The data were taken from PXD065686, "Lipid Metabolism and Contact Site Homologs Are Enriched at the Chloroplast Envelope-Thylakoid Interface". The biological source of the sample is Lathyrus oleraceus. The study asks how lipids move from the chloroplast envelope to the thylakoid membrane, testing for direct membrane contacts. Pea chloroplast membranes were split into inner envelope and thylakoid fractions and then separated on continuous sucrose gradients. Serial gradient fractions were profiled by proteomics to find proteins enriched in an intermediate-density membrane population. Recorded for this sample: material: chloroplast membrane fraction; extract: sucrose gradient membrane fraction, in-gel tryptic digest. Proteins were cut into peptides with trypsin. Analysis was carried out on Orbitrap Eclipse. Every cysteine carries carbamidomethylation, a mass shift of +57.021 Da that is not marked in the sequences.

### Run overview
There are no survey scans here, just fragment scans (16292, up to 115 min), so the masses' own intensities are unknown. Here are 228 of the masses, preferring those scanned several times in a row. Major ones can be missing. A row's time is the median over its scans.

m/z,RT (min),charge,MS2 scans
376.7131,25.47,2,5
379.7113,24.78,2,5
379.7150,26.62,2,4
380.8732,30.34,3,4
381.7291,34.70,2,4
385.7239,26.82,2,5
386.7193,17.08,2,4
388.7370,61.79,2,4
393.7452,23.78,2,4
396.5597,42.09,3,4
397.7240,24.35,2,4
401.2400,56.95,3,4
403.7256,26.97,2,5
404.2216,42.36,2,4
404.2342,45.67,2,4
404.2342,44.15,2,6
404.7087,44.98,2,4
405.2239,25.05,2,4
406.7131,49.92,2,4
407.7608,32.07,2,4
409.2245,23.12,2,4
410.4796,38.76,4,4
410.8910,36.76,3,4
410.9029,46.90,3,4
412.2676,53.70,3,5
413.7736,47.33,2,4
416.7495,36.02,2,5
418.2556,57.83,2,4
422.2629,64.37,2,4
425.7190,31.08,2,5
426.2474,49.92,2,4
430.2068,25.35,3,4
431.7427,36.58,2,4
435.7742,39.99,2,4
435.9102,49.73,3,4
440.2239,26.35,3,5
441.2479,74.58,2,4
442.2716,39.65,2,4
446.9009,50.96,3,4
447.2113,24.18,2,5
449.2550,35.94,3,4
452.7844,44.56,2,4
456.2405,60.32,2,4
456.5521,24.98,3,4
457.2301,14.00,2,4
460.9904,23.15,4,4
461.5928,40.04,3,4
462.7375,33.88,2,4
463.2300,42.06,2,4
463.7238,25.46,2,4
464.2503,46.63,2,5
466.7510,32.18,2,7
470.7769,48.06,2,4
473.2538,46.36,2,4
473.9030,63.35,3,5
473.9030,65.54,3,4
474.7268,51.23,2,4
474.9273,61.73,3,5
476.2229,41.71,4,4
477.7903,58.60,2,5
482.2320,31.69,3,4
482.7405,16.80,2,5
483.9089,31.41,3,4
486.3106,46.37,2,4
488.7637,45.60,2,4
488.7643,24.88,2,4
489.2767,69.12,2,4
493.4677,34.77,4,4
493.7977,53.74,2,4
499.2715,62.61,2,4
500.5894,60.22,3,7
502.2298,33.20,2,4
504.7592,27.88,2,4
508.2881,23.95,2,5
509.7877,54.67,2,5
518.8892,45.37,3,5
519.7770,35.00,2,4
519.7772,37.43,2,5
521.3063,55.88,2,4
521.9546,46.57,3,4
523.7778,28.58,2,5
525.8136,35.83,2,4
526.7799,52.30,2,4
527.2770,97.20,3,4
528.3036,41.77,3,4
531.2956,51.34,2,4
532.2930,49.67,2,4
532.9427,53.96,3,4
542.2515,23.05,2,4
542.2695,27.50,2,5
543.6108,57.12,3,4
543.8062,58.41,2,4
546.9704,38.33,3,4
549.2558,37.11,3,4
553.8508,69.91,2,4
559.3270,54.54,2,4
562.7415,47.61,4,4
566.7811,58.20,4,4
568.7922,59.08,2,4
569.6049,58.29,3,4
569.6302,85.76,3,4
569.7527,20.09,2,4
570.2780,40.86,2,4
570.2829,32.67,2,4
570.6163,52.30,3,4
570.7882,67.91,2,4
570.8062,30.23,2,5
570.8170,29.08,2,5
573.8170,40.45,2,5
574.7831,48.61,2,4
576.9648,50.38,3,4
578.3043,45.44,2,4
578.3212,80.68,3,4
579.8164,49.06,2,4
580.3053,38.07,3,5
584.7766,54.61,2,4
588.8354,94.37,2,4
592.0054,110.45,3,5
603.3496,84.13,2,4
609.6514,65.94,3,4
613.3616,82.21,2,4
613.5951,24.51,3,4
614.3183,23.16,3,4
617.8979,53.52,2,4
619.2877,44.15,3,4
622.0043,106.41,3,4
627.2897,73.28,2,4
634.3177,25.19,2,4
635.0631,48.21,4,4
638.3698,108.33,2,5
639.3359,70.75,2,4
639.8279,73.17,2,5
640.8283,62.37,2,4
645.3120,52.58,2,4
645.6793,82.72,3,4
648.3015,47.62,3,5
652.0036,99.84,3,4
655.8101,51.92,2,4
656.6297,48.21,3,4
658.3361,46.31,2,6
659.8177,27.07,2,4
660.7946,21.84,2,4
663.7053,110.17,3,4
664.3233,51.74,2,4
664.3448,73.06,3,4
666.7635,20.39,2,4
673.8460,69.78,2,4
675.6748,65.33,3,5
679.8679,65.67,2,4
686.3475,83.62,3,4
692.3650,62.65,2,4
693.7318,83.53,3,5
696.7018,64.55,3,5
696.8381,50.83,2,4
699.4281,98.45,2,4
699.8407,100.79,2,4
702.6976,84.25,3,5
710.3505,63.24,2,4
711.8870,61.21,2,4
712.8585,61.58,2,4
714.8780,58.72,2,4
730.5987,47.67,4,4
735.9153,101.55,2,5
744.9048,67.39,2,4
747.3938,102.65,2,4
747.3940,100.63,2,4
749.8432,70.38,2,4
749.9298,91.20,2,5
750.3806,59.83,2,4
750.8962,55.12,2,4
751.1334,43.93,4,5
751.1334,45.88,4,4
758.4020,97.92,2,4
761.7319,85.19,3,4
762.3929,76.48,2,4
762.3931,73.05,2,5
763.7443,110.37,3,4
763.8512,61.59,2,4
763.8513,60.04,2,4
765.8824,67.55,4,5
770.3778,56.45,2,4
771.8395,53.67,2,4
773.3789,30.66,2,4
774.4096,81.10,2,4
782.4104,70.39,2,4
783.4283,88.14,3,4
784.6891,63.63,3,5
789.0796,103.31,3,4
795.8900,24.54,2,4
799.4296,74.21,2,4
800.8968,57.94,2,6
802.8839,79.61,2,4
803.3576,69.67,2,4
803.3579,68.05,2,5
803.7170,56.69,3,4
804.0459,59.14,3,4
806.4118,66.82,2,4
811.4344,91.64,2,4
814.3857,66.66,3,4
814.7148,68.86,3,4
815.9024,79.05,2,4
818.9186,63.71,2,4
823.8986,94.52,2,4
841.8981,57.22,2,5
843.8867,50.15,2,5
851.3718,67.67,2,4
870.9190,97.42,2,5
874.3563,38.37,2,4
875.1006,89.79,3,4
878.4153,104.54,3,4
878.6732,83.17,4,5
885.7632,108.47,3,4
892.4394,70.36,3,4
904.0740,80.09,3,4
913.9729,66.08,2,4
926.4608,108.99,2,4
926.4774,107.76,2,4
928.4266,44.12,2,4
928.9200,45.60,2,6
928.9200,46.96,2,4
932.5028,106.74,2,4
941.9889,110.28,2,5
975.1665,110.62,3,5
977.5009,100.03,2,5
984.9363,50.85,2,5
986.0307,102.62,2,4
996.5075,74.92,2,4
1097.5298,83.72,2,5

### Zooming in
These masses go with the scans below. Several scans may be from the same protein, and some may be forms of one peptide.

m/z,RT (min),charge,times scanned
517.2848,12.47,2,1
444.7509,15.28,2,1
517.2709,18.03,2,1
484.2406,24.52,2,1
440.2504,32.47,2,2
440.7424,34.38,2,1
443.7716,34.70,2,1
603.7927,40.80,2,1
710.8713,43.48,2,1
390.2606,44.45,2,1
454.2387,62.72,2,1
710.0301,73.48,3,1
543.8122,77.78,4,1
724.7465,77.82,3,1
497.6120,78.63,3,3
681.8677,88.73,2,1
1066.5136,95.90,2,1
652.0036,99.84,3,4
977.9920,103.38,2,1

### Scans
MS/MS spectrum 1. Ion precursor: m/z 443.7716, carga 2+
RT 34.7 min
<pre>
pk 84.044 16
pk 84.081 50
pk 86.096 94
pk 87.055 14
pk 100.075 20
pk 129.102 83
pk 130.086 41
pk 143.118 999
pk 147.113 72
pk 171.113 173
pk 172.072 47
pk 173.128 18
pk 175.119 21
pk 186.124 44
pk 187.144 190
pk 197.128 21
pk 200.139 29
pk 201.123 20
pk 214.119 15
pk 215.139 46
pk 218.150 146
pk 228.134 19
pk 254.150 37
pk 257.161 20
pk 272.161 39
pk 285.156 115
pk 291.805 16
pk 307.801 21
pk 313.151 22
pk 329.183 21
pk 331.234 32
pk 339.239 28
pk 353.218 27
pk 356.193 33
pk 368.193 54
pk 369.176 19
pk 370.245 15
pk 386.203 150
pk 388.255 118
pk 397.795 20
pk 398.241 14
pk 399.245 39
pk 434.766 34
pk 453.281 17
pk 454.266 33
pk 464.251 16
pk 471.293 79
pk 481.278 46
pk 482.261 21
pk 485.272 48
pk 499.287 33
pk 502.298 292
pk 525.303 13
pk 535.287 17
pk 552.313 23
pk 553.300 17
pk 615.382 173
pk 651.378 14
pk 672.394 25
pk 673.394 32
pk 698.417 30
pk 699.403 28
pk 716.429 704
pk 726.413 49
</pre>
Possible sequences: {"AVTLNGIAK": "confident, 99%"}
Labelled peaks:
* 84.081 = K-17 immonium
* 86.096 = L/I immonium
* 87.055 = N immonium
* 129.102 = y1-18
* 130.086 = y1-17
* 143.118 = a2
* 147.113 = y1
* 171.113 = b2
* 172.072 = int(NG)
* 187.144 = int(TL-28)
* 197.128 = int(TL-18)
* 200.139 = y2-18
* 201.123 = y2-17
* 215.139 = int(TL)
* 218.150 = y2
* 228.134 = int(LN)
* 254.150 = b3-18
* 272.161 = b3
* 285.156 = int(LNG)
* 329.183 = int(TLN)
* 331.234 = y3
* 356.193 = int(NGIA)
* 370.245 = y4-18
* 386.203 = int(TLNG)
* 388.255 = y4
* 398.241 = int(LNGI)
* 399.245 = y8-18^2
* 434.766 = p-18^2
* 471.293 = a5
* 481.278 = b5-18
* 482.261 = b5-17
* 485.272 = y5-17
* 499.287 = b5
* 502.298 = y5
* 615.382 = y6
* 651.378 = b7-18
* 698.417 = y7-18
* 699.403 = y7-17
* 716.429 = y7

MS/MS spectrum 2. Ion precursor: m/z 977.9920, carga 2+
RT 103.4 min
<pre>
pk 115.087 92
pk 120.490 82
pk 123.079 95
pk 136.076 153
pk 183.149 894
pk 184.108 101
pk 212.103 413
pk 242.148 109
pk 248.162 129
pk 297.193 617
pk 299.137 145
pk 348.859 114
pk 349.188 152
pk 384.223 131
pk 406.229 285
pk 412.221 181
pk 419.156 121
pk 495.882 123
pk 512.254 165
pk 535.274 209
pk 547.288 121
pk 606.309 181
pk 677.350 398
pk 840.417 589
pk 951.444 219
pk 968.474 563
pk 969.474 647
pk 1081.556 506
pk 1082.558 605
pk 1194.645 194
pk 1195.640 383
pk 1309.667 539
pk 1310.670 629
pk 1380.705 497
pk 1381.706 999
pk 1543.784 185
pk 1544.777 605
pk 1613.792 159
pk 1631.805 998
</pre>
Possible sequences: {"GGPISYADLIQYAAQ(+0.98)SATK": "confident, 99%"}
Labelled peaks:
* 136.076 = Y immonium
* 184.108 = a3
* 212.103 = b3
* 248.162 = y2
* 384.223 = a5
* 406.229 = y4
* 412.221 = b5
* 535.274 = y5
* 606.309 = y6
* 677.350 = y7
* 840.417 = y8
* 951.444 = y9-17
* 968.474 = y9
* 969.474 = p-17^2
* 1081.556 = y10
* 1082.558 = y10 13C
* 1194.645 = y11
* 1309.667 = y12
* 1310.670 = y12 13C
* 1380.705 = y13
* 1543.784 = y14
* 1613.792 = y15-17

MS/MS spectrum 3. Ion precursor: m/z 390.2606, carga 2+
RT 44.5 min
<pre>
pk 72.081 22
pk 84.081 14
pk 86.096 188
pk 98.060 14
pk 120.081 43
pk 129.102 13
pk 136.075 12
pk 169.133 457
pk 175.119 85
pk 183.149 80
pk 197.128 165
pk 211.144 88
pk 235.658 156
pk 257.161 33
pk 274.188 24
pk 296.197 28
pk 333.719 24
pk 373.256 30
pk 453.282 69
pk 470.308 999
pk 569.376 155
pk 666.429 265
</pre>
Possible sequences: {"IPLPALR": "fairly confident, 85%"}
Labelled peaks:
* 86.096 = L/I immonium
* 175.119 = y1
* 183.149 = a2
* 211.144 = b2
* 333.719 = y6^2
* 569.376 = y5
* 666.429 = y6

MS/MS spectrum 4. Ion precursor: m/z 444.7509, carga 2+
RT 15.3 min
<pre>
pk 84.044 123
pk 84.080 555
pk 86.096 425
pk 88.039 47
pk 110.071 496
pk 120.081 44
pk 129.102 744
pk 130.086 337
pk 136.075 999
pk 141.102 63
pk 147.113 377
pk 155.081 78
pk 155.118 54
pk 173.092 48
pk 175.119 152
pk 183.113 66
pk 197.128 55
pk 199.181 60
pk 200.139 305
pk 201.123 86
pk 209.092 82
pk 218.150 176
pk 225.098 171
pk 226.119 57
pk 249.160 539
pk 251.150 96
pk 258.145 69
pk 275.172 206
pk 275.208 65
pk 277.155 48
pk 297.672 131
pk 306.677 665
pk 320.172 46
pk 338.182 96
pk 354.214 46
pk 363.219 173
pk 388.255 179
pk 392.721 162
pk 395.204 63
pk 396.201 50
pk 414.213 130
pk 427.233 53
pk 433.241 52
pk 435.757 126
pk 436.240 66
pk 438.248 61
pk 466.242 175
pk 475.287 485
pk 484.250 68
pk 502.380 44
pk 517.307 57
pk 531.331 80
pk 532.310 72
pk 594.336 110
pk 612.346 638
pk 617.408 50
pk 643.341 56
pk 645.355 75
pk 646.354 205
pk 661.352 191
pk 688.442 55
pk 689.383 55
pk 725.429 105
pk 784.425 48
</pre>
Possible sequences: {"YLHSIGAK": "confident, 99%"}
Labelled peaks:
* 84.080 = K-17 immonium
* 86.096 = L/I immonium
* 110.071 = H immonium
* 129.102 = y1-18
* 130.086 = y1-17
* 136.075 = Y immonium
* 147.113 = y1
* 200.139 = y2-18
* 201.123 = y2-17
* 218.150 = y2
* 225.098 = int(HS)
* 249.160 = a2
* 251.150 = int(LH)
* 258.145 = y3-17
* 275.172 = y3
* 277.155 = b2
* 297.672 = y6-18^2
* 306.677 = y6^2
* 320.172 = int(LHS-18)
* 338.182 = int(LHS)
* 354.214 = y7-18^2
* 363.219 = y7^2
* 388.255 = y4
* 395.204 = int(HSIG)
* 396.201 = b3-18
* 414.213 = b3
* 436.240 = p-17^2
* 475.287 = y5
* 594.336 = y6-18
* 612.346 = y6
* 725.429 = y7

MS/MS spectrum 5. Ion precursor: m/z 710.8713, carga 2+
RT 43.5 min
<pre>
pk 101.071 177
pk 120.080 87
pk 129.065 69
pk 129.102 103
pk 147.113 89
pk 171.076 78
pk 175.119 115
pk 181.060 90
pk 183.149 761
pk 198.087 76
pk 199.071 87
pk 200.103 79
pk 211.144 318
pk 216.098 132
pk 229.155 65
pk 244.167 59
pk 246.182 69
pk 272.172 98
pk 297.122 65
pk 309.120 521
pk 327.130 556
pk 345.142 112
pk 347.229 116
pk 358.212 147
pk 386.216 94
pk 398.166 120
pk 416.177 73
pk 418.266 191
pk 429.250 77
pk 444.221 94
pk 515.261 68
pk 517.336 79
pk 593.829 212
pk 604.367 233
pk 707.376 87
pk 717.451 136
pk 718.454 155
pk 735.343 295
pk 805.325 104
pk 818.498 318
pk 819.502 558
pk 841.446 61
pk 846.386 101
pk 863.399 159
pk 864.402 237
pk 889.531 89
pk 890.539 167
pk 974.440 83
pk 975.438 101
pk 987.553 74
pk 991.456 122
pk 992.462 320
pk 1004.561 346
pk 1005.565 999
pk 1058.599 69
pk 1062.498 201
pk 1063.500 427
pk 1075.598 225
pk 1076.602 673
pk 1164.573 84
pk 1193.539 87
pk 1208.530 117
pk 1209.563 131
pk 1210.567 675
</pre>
Possible sequences: {"QIM(+15.99)GEELSGLTVK": "leaning, 80%"}
Labelled peaks:
* 101.071 = a1
* 129.102 = y1-18
* 147.113 = y1
* 229.155 = y2-17
* 246.182 = y2
* 347.229 = y3
* 517.336 = y5
* 604.367 = y6
* 717.451 = y7

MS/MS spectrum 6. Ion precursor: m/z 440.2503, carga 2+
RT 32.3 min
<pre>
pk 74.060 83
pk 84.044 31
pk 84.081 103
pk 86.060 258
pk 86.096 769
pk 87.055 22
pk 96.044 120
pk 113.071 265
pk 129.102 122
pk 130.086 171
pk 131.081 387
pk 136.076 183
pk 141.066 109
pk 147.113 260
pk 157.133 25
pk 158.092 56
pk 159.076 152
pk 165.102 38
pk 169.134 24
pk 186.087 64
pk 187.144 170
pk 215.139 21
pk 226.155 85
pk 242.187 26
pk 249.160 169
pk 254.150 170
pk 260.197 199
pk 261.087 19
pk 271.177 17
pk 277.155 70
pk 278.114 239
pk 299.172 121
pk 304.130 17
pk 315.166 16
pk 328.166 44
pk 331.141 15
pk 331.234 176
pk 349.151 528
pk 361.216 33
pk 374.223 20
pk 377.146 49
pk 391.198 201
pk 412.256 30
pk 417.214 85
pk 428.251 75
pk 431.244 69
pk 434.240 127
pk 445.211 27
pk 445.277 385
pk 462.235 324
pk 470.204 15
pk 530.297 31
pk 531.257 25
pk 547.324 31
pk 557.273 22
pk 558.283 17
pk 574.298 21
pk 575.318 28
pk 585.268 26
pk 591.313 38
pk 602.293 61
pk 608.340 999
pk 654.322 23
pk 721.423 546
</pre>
Possible sequences: {"GTLYNAIK": "confident, 99%"}
Labelled peaks:
* 74.060 = T immonium
* 84.081 = K-17 immonium
* 86.096 = L/I immonium
* 87.055 = N immonium
* 129.102 = y1-18
* 130.086 = y1-17
* 131.081 = a2
* 136.076 = Y immonium
* 141.066 = b2-18
* 147.113 = y1
* 158.092 = int(NA-28)
* 159.076 = b2
* 186.087 = int(NA)
* 187.144 = int(TL-28)
* 215.139 = int(TL)
* 242.187 = y2-18
* 249.160 = int(LY-28)
* 254.150 = b3-18
* 260.197 = y2
* 277.155 = int(LY)
* 278.114 = int(YN)
* 299.172 = int(NAI)
* 331.234 = y3
* 349.151 = int(YNA)
* 361.216 = y6^2
* 391.198 = int(LYN)
* 417.214 = b4-18
* 428.251 = y4-17
* 431.244 = p-18^2
* 445.277 = y4
* 462.235 = int(LYNA)
* 531.257 = b5-18
* 591.313 = y5-17
* 602.293 = b6-18
* 608.340 = y5
* 721.423 = y6

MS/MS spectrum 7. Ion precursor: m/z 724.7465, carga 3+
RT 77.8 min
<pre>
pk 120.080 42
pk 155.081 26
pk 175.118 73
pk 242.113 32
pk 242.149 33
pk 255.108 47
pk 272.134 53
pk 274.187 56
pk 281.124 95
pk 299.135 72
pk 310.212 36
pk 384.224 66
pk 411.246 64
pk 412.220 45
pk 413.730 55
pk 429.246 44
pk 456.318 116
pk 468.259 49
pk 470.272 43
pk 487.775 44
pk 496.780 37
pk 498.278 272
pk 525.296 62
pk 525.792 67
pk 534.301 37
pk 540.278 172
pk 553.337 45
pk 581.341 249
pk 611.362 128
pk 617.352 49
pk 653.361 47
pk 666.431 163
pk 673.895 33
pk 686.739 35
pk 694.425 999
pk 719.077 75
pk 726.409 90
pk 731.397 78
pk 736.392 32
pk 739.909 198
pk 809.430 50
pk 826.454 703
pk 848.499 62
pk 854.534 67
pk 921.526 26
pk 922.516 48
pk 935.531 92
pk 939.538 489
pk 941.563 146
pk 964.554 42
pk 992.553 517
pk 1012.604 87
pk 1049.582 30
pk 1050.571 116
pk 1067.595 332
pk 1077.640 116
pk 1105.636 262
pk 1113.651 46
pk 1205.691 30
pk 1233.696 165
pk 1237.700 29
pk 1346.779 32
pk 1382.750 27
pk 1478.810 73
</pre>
Possible sequences: {"DRPVLIPGSGLQLTNISHVR": "confident, 99%"}
Labelled peaks:
* 155.081 = int(PG)
* 175.118 = y1
* 242.113 = int(PGS)
* 242.149 = int(LQ)
* 255.108 = b2-17
* 272.134 = b2
* 274.187 = y2
* 299.135 = int(PGSG)
* 310.212 = int(PVL)
* 411.246 = y3
* 412.220 = int(PGSGL)
* 413.730 = y7^2
* 468.259 = b4
* 470.272 = y8^2
* 487.775 = b10-18^2
* 496.780 = b10^2
* 498.278 = y4
* 525.296 = y9-18^2
* 525.792 = y9-17^2
* 534.301 = y9^2
* 540.278 = int(PGSGLQ)
* 581.341 = b5
* 611.362 = y5
* 617.352 = b12^2
* 666.431 = a6
* 673.895 = b13^2
* 694.425 = b6
* 719.077 = p-17^3
* 731.397 = y14-17^2
* 739.909 = y14^2
* 809.430 = y7-17
* 826.454 = y7
* 848.499 = b8
* 921.526 = y8-18
* 922.516 = y8-17
* 935.531 = b9
* 939.538 = y8
* 964.554 = a10
* 992.553 = b10
* 1049.582 = y9-18
* 1050.571 = y9-17
* 1067.595 = y9
* 1077.640 = a11
* 1105.636 = b11
* 1233.696 = b12
* 1237.700 = y11
* 1346.779 = b13
* 1478.810 = y14

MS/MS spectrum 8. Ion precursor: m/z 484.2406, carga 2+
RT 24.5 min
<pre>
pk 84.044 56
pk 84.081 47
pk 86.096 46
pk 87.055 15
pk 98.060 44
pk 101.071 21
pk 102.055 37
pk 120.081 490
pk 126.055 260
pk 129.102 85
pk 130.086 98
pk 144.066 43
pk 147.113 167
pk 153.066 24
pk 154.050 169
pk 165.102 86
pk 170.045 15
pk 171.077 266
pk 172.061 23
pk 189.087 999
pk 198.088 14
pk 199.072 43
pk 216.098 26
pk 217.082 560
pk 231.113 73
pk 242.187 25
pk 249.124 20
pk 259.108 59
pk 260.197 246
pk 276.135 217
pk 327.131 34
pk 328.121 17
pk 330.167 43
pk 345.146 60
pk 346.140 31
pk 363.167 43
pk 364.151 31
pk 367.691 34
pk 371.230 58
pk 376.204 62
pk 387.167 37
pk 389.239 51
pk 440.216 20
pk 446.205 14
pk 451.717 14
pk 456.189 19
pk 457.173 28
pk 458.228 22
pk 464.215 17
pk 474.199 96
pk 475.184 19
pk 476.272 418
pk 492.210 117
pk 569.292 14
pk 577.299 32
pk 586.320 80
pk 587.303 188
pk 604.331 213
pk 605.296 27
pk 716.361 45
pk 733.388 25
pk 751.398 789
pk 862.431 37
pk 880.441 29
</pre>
Possible sequences: {"SEFQSEIK": "confident, 99%"}
Labelled peaks:
* 84.044 = E-18 immonium
* 84.081 = K-17 immonium
* 86.096 = L/I immonium
* 101.071 = Q immonium
* 102.055 = E immonium
* 120.081 = F immonium
* 129.102 = y1-18
* 130.086 = y1-17
* 147.113 = y1
* 189.087 = a2
* 198.088 = int(QS-18)
* 199.072 = b2-18
* 216.098 = int(QS)
* 217.082 = b2
* 242.187 = y2-18
* 260.197 = y2
* 276.135 = int(FQ)
* 330.167 = int(SEI)
* 346.140 = b3-18
* 363.167 = int(FQS)
* 364.151 = b3
* 367.691 = y6-17^2
* 371.230 = y3-18
* 376.204 = y6^2
* 389.239 = y3
* 458.228 = int(QSEI)
* 464.215 = a4
* 474.199 = b4-18
* 475.184 = b4-17
* 476.272 = y4
* 492.210 = b4
* 586.320 = y5-18
* 587.303 = y5-17
* 604.331 = y5
* 733.388 = y6-18
* 751.398 = y6
* 862.431 = y7-18
* 880.441 = y7

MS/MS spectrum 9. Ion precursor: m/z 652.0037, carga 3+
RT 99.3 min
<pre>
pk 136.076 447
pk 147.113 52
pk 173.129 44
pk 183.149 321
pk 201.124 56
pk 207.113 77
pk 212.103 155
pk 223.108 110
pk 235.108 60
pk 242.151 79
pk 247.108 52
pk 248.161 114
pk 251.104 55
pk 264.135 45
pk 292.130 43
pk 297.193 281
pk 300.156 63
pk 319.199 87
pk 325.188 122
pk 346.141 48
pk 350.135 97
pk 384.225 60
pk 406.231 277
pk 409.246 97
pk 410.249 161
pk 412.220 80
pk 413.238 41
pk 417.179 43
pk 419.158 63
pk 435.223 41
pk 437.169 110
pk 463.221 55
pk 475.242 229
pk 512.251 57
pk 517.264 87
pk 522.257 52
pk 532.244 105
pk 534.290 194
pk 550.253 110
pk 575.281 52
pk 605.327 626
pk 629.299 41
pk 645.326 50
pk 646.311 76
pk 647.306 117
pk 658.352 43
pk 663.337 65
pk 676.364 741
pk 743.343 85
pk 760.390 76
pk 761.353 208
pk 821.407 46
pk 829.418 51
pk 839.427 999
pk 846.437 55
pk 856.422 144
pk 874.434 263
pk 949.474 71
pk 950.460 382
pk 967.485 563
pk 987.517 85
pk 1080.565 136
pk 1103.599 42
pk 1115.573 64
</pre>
Compared with scan 2, this peptide measures about 0.98 Da lighter. The peaks in common include scan 2's b3, b5, y2 and y4. Moved by the same mass: scan 2's y5 to 534.290, y6 to 605.327, y7 to 676.364, y8 to 839.427, y9 to 967.485.
Possible sequences: {"GGPISYADLIQYAAQSATK": "confident, 99%"}
Labelled peaks:
* 136.076 = Y immonium
* 147.113 = y1
* 173.129 = int(IS-28)
* 201.124 = int(IS)
* 207.113 = int(YA-28)
* 212.103 = b3
* 223.108 = int(SY-28)
* 235.108 = int(YA)
* 242.151 = int(IQ)
* 248.161 = y2
* 251.104 = int(SY)
* 264.135 = int(QY-28)
* 292.130 = int(QY)
* 297.193 = a4
* 300.156 = int(ADL)
* 319.199 = y3
* 325.188 = b4
* 350.135 = int(YAD)
* 384.225 = a5
* 406.231 = y4
* 412.220 = b5
* 413.238 = int(ADLI)
* 435.223 = int(ISYA)
* 437.169 = int(SYAD)
* 463.221 = int(YADL)
* 475.242 = y9-18^2
* 517.264 = y5-17
* 534.290 = y5
* 575.281 = b6
* 605.327 = y6
* 647.306 = int(PISYAD)
* 658.352 = y7-18
* 676.364 = y7
* 743.343 = b8-18
* 761.353 = b8
* 839.427 = y8
* 846.437 = a9
* 856.422 = b9-18
* 874.434 = b9
* 949.474 = y9-18
* 950.460 = y9-17
* 967.485 = y9
* 987.517 = b10
* 1080.565 = y10
* 1115.573 = b11

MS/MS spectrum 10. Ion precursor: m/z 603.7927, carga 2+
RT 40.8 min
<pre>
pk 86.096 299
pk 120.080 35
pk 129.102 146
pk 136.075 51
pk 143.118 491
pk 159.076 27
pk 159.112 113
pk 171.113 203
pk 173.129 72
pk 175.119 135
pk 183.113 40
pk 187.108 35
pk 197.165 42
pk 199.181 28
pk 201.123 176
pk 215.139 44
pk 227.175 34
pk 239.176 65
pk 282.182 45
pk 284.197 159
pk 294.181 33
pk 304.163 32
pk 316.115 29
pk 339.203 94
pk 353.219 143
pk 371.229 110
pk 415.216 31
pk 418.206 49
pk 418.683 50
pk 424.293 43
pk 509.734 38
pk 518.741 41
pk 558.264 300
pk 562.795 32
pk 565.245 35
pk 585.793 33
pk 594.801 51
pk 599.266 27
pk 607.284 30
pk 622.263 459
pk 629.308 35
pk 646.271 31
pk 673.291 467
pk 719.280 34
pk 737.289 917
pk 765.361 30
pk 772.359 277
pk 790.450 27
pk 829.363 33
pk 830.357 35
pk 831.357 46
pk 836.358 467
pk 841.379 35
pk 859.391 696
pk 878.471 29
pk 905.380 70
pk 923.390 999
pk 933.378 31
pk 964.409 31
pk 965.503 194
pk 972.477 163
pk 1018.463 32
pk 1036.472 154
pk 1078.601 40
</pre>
Possible sequences: {"GLLSVDGM(+15.99)NER": "confident, 99%"}
Labelled peaks:
* 86.096 = L/I immonium
* 143.118 = a2
* 159.112 = int(SV-28)
* 171.113 = b2
* 173.129 = int(LS-28)
* 175.119 = y1
* 183.113 = int(LS-18)
* 187.108 = int(SV)
* 199.181 = int(LL-28)
* 201.123 = int(LS)
* 227.175 = int(LL)
* 284.197 = b3
* 304.163 = y2
* 353.219 = b4-18
* 371.229 = b4
* 415.216 = int(LSVD)
* 418.206 = y3
* 418.683 = y7^2
* 509.734 = y9-18^2
* 518.741 = y9^2
* 558.264 = y5-64
* 565.245 = y4
* 622.263 = y5
* 673.291 = y6-64
* 719.280 = y6-18
* 737.289 = y6
* 772.359 = y7-64
* 836.358 = y7
* 859.391 = y8-64
* 905.380 = y8-18
* 923.390 = y8
* 972.477 = y9-64
* 1018.463 = y9-18
* 1036.472 = y9

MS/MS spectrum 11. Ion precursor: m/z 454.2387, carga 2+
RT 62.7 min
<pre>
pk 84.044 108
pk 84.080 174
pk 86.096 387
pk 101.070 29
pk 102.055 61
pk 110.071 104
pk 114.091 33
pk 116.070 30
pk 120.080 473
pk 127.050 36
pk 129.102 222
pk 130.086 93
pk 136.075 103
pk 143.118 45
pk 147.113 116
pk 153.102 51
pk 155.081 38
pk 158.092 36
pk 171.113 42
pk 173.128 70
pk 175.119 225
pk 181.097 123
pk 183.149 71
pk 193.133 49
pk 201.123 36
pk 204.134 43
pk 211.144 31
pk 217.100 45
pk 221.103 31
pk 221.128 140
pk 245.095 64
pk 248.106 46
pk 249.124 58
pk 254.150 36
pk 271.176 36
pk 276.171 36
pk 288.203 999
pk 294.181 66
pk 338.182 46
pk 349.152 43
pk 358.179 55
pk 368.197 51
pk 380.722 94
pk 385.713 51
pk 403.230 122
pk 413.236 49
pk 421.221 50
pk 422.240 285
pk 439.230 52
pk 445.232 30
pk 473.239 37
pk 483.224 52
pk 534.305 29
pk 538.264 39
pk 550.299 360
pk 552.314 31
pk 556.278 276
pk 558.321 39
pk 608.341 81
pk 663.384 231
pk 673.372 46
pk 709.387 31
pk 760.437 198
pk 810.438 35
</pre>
Possible sequences: {"M(+15.99)PLFDLR": "confident, 99%"}
Labelled peaks:
* 86.096 = L/I immonium
* 120.080 = F immonium
* 158.092 = y1-17
* 175.119 = y1
* 181.097 = b2-64
* 183.149 = int(PL-28)
* 211.144 = int(PL)
* 217.100 = a2
* 245.095 = b2
* 271.176 = y2-17
* 288.203 = y2
* 294.181 = b3-64
* 358.179 = b3
* 380.722 = y6^2
* 403.230 = y3
* 422.240 = p-64^2
* 445.232 = p-18^2
* 473.239 = int(PLFD)
* 550.299 = y4
* 556.278 = b5-64
* 663.384 = y5
* 760.437 = y6

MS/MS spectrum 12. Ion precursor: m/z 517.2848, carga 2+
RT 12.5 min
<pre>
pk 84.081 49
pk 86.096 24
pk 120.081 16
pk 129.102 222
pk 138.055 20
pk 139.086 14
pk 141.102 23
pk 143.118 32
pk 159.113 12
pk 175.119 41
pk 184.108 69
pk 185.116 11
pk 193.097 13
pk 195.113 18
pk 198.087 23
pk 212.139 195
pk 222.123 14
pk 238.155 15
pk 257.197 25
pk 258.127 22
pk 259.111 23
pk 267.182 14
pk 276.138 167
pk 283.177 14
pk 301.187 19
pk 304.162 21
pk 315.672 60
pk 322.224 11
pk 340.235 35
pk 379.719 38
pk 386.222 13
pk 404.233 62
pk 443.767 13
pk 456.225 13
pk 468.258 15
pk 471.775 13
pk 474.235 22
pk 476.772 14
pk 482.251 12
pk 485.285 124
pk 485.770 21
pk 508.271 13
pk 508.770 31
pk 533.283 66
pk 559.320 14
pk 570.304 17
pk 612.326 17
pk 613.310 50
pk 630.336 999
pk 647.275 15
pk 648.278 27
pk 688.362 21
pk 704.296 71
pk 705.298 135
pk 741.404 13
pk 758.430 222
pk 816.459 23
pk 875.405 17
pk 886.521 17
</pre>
Possible sequences: {"M(+15.99)KKPPFNR": "confident, 99%"}
Labelled peaks:
* 84.081 = K-17 immonium
* 120.081 = F immonium
* 175.119 = y1
* 195.113 = int(PP)
* 212.139 = b2-64
* 257.197 = int(KK)
* 258.127 = b2-18
* 259.111 = b2-17
* 276.138 = b2
* 315.672 = y5^2
* 340.235 = b3-64
* 379.719 = y6^2
* 386.222 = b3-18
* 404.233 = b3
* 443.767 = y7^2
* 456.225 = int(PPFN)
* 485.285 = p-64^2
* 508.770 = p-17^2
* 533.283 = y4
* 613.310 = y5-17
* 630.336 = y5
* 741.404 = y6-17
* 758.430 = y6
* 886.521 = y7

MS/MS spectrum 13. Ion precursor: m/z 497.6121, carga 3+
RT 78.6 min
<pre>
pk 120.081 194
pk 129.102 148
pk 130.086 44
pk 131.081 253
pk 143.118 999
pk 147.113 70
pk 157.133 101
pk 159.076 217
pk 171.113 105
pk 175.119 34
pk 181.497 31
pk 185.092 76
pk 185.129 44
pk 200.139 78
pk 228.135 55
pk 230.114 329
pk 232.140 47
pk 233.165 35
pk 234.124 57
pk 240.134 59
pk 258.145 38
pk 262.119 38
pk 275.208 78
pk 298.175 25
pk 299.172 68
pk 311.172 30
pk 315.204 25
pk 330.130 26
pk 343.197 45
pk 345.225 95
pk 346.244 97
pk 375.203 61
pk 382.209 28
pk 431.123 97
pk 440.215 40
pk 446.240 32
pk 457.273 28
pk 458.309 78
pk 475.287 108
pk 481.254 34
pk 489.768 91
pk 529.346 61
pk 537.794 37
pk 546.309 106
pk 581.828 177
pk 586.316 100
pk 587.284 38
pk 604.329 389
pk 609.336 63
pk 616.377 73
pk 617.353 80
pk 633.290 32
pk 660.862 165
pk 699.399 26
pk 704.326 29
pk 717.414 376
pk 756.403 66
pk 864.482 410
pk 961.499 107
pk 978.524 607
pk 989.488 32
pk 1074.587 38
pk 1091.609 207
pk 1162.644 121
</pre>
Possible sequences: {"GLSAALNFIEEAKK": "confident, 99%"}
Labelled peaks:
* 120.081 = F immonium
* 129.102 = y1-18
* 130.086 = y1-17
* 131.081 = int(SA-28)
* 143.118 = a2
* 147.113 = y1
* 157.133 = int(AL-28)
* 159.076 = int(SA)
* 171.113 = b2
* 185.129 = int(AL)
* 200.139 = int(AK)
* 228.135 = int(LN)
* 230.114 = int(SAA)
* 234.124 = int(NF-28)
* 240.134 = b3-18
* 258.145 = b3
* 262.119 = int(NF)
* 275.208 = y2
* 299.172 = int(ALN)
* 311.172 = b4-18
* 330.130 = int(EEA)
* 343.197 = int(LSAA)
* 346.244 = y3
* 375.203 = int(LNF)
* 382.209 = b5-18
* 446.240 = int(ALNF)
* 457.273 = y4-18
* 475.287 = y4
* 481.254 = y8-17^2
* 489.768 = y8^2
* 537.794 = y9-17^2
* 546.309 = y9^2
* 581.828 = y10^2
* 586.316 = y5-18
* 604.329 = y5
* 609.336 = b7-18
* 660.862 = y12^2
* 699.399 = y6-18
* 717.414 = y6
* 756.403 = b8-18
* 864.482 = y7
* 961.499 = y8-17
* 978.524 = y8
* 1074.587 = y9-17
* 1091.609 = y9
* 1162.644 = y10

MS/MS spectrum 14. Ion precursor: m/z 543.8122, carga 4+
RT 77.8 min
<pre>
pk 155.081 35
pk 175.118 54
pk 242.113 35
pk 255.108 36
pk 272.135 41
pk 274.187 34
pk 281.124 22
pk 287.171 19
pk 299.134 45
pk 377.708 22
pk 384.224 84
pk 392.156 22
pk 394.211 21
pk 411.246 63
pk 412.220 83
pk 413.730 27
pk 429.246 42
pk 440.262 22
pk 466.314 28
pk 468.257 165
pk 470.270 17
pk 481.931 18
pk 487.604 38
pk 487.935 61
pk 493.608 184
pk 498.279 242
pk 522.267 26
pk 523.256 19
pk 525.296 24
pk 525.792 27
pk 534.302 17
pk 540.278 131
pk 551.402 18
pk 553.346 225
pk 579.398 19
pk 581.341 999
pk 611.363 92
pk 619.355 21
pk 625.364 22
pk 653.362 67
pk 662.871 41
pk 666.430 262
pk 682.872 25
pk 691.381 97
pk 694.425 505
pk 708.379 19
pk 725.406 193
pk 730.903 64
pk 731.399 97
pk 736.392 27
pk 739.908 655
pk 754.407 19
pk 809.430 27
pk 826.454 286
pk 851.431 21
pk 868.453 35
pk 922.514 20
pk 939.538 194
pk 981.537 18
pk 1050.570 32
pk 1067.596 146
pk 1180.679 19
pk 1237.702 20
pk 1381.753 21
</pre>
The same neutral mass as scan 7, in a different charge state and at about the same time. The peaks in common include scan 7's y7, y7^2, y8, y8^2, y9, y9^2, y11 and y14^2.
Possible sequences: {"DRPVLIPGSGLQLTNISHVR": "confident, 99%"}
Labelled peaks:
* 155.081 = int(PG)
* 175.118 = y1
* 242.113 = int(PGS)
* 255.108 = b2-17
* 272.135 = b2
* 274.187 = y2
* 299.134 = int(PGSG)
* 411.246 = y3
* 412.220 = int(PGSGL)
* 413.730 = y7^2
* 440.262 = a4
* 466.314 = int(RPVL)
* 468.257 = b4
* 470.270 = y8^2
* 493.608 = y14^3
* 498.279 = y4
* 525.296 = y9-18^2
* 525.792 = y9-17^2
* 534.302 = y9^2
* 540.278 = int(PGSGLQ)
* 553.346 = a5
* 581.341 = b5
* 611.363 = y5
* 619.355 = y11^2
* 662.871 = y12^2
* 666.430 = a6
* 682.872 = y13-17^2
* 691.381 = y13^2
* 694.425 = b6
* 708.379 = y6-17
* 725.406 = y6
* 730.903 = y14-18^2
* 731.399 = y14-17^2
* 739.908 = y14^2
* 809.430 = y7-17
* 826.454 = y7
* 922.514 = y8-17
* 939.538 = y8
* 1050.570 = y9-17
* 1067.596 = y9
* 1180.679 = y10
* 1237.702 = y11
* 1381.753 = y13

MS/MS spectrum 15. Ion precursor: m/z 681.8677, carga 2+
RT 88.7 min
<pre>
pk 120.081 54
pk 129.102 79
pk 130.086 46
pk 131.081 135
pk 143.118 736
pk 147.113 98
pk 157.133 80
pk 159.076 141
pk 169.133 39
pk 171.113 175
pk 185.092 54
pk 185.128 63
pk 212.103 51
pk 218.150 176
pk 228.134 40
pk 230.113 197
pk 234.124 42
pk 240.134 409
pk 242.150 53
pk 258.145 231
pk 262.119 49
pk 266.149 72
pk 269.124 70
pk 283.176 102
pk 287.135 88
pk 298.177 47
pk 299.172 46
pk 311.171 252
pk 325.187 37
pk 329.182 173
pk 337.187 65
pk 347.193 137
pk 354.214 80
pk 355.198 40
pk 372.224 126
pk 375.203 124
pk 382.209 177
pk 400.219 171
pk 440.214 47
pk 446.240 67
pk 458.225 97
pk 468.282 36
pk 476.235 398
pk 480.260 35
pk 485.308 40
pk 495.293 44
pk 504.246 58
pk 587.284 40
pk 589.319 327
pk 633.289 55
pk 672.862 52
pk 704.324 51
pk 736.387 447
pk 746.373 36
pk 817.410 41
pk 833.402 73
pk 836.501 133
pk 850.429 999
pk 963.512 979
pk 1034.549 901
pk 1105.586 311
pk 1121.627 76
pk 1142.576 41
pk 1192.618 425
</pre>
Against scan 13, the neutral mass is about 128.09 Da lighter. The peaks in common include scan 13's b2, b3 and y1. Moved by the same mass: that scan's y3 to 218.150 (y2 here), y4 to 347.193 (y3 here), y5 to 476.235 (y4 here), y6 to 589.319 (y5 here), y7 to 736.387 (y6 here).
Possible sequences: {"GLSAALNFIEEAK": "confident, 99%"}
Labelled peaks:
* 120.081 = F immonium
* 129.102 = y1-18
* 130.086 = y1-17
* 131.081 = int(SA-28)
* 143.118 = a2
* 147.113 = y1
* 157.133 = int(AL-28)
* 159.076 = int(SA)
* 171.113 = b2
* 185.128 = int(AL)
* 212.103 = int(SAA-18)
* 218.150 = y2
* 228.134 = int(LN)
* 230.113 = int(SAA)
* 234.124 = int(NF-28)
* 240.134 = b3-18
* 258.145 = b3
* 262.119 = int(NF)
* 299.172 = int(ALN)
* 311.171 = b4-18
* 329.182 = b4
* 347.193 = y3
* 372.224 = a5
* 375.203 = int(LNF)
* 382.209 = b5-18
* 400.219 = b5
* 446.240 = int(ALNF)
* 458.225 = y4-18
* 476.235 = y4
* 495.293 = b6-18
* 504.246 = int(NFIE)
* 589.319 = y5
* 672.862 = p-18^2
* 736.387 = y6
* 833.402 = y7-17
* 850.429 = y7
* 963.512 = y8
* 1034.549 = y9
* 1105.586 = y10
* 1192.618 = y11

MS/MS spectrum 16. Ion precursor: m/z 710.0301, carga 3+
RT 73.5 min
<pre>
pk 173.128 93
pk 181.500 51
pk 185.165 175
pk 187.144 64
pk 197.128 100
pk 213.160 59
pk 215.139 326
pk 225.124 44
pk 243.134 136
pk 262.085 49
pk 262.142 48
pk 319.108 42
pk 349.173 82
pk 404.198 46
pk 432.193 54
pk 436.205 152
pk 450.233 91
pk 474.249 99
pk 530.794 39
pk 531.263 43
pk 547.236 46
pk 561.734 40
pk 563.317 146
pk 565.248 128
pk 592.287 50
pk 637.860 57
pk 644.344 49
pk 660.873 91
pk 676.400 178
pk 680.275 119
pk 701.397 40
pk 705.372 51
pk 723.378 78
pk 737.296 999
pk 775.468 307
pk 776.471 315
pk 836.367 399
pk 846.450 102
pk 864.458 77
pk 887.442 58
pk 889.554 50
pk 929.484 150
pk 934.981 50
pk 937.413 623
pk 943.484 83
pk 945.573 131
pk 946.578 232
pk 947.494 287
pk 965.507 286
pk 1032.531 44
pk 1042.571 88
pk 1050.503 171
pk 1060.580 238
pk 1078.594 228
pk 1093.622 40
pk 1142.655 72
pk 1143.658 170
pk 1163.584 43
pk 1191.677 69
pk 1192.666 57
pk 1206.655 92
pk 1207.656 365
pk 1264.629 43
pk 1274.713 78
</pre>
Possible sequences: {"ELLGAGHSVTILTVGDESSDK": "confident, 99%"}
Labelled peaks:
* 215.139 = a2
* 225.124 = b2-18
* 243.134 = b2
* 262.142 = y2
* 349.173 = y3
* 436.205 = y4
* 474.249 = b10-18^2
* 530.794 = b11-18^2
* 547.236 = y5-18
* 565.248 = y5
* 637.860 = b13-18^2
* 680.275 = y6
* 737.296 = y7
* 836.367 = y8
* 846.450 = b9-18
* 864.458 = b9
* 937.413 = y9
* 943.484 = y19^2
* 947.494 = b10-18
* 965.507 = b10
* 1050.503 = y10
* 1060.580 = b11-18
* 1078.594 = b11
* 1163.584 = y11
* 1191.677 = b12
* 1264.629 = y12
* 1274.713 = b13-18

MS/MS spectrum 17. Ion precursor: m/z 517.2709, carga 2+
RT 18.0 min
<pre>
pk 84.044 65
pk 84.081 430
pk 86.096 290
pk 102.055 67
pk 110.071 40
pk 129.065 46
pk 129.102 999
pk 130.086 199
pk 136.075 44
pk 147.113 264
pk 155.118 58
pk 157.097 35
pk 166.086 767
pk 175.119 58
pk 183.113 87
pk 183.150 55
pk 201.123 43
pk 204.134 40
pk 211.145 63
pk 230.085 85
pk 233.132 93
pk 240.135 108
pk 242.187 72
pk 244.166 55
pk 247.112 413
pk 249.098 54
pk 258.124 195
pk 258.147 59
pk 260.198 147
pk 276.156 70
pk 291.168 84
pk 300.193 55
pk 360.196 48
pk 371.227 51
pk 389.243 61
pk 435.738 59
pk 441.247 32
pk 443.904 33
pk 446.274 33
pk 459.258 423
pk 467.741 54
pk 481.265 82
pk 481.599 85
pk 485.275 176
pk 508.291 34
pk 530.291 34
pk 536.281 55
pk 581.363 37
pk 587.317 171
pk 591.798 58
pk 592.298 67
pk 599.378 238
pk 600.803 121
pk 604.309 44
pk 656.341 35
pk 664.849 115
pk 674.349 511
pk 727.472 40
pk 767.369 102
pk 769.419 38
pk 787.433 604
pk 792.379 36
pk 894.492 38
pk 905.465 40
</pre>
Possible sequences: {"VM(+15.99)ISGAPASGK": "confident, 99%"}
Labelled peaks:
* 84.081 = K-17 immonium
* 86.096 = L/I immonium
* 129.102 = y1-18
* 130.086 = y1-17
* 147.113 = y1
* 183.113 = b2-64
* 204.134 = y2
* 240.135 = int(APA)
* 247.112 = b2
* 258.147 = int(ISG)
* 291.168 = y3
* 360.196 = b3
* 435.738 = y10-64^2
* 441.247 = y5-18
* 459.258 = y5
* 467.741 = y10^2
* 485.275 = p-64^2
* 530.291 = y6
* 587.317 = y7
* 656.341 = y8-18
* 674.349 = y8
* 769.419 = y9-18
* 787.433 = y9

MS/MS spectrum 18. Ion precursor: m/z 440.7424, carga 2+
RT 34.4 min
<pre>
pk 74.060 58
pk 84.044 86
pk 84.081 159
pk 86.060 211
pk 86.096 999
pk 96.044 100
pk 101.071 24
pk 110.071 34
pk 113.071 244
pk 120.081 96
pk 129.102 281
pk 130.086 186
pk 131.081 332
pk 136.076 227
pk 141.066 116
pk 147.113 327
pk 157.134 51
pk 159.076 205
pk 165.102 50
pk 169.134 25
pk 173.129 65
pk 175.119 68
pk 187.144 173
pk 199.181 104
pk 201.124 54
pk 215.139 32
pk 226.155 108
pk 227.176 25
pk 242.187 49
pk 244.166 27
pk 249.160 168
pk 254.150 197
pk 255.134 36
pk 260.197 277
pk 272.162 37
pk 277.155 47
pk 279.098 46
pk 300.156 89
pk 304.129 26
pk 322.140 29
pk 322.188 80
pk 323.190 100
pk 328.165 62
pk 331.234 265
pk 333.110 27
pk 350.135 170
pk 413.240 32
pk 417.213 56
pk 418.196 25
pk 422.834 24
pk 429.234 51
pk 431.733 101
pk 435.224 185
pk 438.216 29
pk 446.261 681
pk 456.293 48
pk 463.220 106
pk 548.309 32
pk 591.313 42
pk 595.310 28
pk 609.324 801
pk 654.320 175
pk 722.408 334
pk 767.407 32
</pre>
Against scan 6, the neutral mass is about 0.98 Da heavier. The peaks in common include scan 6's b2, y1, y2 and y3. Moved by the same mass: scan 6's y4 to 446.261, y5 to 609.324, y6 to 722.408.
Possible sequences: {"GTLYN(+0.98)AIK": "confident, 99%"}
Labelled peaks:
* 74.060 = T immonium
* 84.081 = K-17 immonium
* 86.096 = L/I immonium
* 129.102 = y1-18
* 130.086 = y1-17
* 131.081 = a2
* 136.076 = Y immonium
* 141.066 = b2-18
* 147.113 = y1
* 159.076 = b2
* 187.144 = int(TL-28)
* 215.139 = int(TL)
* 242.187 = y2-18
* 244.166 = a3
* 249.160 = int(LY-28)
* 254.150 = b3-18
* 260.197 = y2
* 272.162 = b3
* 277.155 = int(LY)
* 279.098 = int(YN(+0.98))
* 300.156 = int(N(+0.98)AI)
* 331.234 = y3
* 350.135 = int(YN(+0.98)A)
* 417.213 = b4-18
* 429.234 = y4-17
* 431.733 = p-18^2
* 435.224 = b4
* 446.261 = y4
* 463.220 = int(LYN(+0.98)A)
* 609.324 = y5
* 722.408 = y6

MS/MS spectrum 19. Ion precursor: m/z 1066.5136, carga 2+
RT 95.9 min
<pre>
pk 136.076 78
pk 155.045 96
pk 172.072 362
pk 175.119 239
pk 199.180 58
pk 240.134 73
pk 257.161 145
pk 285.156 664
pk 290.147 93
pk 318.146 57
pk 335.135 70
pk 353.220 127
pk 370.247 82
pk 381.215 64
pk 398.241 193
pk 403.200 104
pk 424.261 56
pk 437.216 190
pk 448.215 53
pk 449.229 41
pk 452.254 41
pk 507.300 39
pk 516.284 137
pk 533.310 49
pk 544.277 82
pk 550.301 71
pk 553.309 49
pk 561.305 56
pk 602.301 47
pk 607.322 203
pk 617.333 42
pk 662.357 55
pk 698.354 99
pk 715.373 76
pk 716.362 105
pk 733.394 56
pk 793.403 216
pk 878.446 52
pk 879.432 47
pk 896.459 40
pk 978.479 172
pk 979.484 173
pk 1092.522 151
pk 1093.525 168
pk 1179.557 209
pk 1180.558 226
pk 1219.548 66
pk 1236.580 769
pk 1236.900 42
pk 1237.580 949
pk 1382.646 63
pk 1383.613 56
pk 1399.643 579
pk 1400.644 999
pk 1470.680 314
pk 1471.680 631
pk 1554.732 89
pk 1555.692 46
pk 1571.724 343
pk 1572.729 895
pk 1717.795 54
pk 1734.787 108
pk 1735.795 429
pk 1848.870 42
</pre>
Possible sequences: {"GNLLYTAYGSNGQWGLFDR": "confident, 99%"}
Labelled peaks:
* 136.076 = Y immonium
* 155.045 = b2-17
* 172.072 = b2
* 175.119 = y1
* 257.161 = a3
* 285.156 = b3
* 290.147 = y2
* 370.247 = a4
* 381.215 = b4-17
* 398.241 = b4
* 437.216 = y3
* 533.310 = a5
* 544.277 = b5-17
* 550.301 = y4
* 561.305 = b5
* 607.322 = y5
* 662.357 = b6
* 715.373 = b7-18
* 716.362 = b7-17
* 733.394 = b7
* 793.403 = y6
* 878.446 = b8-18
* 879.432 = b8-17
* 896.459 = b8
* 978.479 = y8
* 979.484 = y8 13C
* 1092.522 = y9
* 1093.525 = y9 13C
* 1179.557 = y10
* 1180.558 = y10 13C
* 1219.548 = y11-17
* 1236.580 = y11
* 1237.580 = y11 13C
* 1399.643 = y12
* 1470.680 = y13
* 1571.724 = y14
* 1734.787 = y15

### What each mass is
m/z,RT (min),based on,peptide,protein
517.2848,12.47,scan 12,M(+15.99)KKPPFNR,Chloroplast stem-loop binding protein of 41 kDa a (A0A9D4W580)
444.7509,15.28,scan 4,YLHSIGAK,Vitamin K epoxide reductase domain-containing protein (A0A9D4YFM1)
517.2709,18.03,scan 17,VM(+15.99)ISGAPASGK,adenylate kinase (A0A9D5BE43)
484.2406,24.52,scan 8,SEFQSEIK,Thylakoid lumenal 29 kDa protein (A0A9D4YA34)
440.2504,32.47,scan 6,GTLYNAIK,Thylakoid lumenal 29 kDa protein (A0A9D4YA34)
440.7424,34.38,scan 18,GTLYN(+0.98)AIK,Thylakoid lumenal 29 kDa protein (A0A9D4YA34)
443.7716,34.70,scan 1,AVTLNGIAK,Chloroplast stem-loop binding protein of 41 kDa a (A0A9D4W580)
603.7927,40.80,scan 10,GLLSVDGM(+15.99)NER,CobW C-terminal domain-containing protein (A0A9D5A8J3)
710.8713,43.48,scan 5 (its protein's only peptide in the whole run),QIM(+15.99)GEELSGLTVK (uncertain),"Agamous-like MADS-box protein agl21 (A0A9D4YBH6), if the peptide is right (rests on one peptide)"
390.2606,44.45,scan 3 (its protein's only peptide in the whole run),IPLPALR,Uncharacterized protein (A0A9D4WKW9) (rests on one peptide)
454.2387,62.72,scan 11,M(+15.99)PLFDLR,AB hydrolase-1 domain-containing protein (A0A9D5B6Q8)
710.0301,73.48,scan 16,ELLGAGHSVTILTVGDESSDK,Chloroplast stem-loop binding protein of 41 kDa a (A0A9D4W580)
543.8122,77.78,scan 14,DRPVLIPGSGLQLTNISHVR,Chloroplast stem-loop binding protein of 41 kDa a (A0A9D4W580)
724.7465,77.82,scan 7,DRPVLIPGSGLQLTNISHVR,Chloroplast stem-loop binding protein of 41 kDa a (A0A9D4W580)
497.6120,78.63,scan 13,GLSAALNFIEEAKK,Thylakoid lumenal 29 kDa protein (A0A9D4YA34)
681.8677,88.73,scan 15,GLSAALNFIEEAK,Thylakoid lumenal 29 kDa protein (A0A9D4YA34)
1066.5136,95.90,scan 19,GNLLYTAYGSNGQWGLFDR,Thylakoid lumenal 29 kDa protein (A0A9D4YA34)
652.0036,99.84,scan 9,GGPISYADLIQYAAQSATK,Thylakoid lumenal 29 kDa protein (A0A9D4YA34)
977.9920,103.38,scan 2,GGPISYADLIQYAAQ(+0.98)SATK,Thylakoid lumenal 29 kDa protein (A0A9D4YA34)

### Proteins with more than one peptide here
- Scans 1, 7, 12, 14 and 16: 4 peptides of Chloroplast stem-loop binding protein of 41 kDa a (KIW84_061687, A0A9D4W580). These scans cover residues 97-125, 253-272 and 300-308 of its 401 residues.
- Scans 2, 6, 8, 9, 13, 15, 18 and 19: 6 peptides of Thylakoid lumenal 29 kDa protein (KIW84_022219, A0A9D4YA34). These scans cover residues 96-111, 157-170, 178-196 and 214-232 of its 353 residues.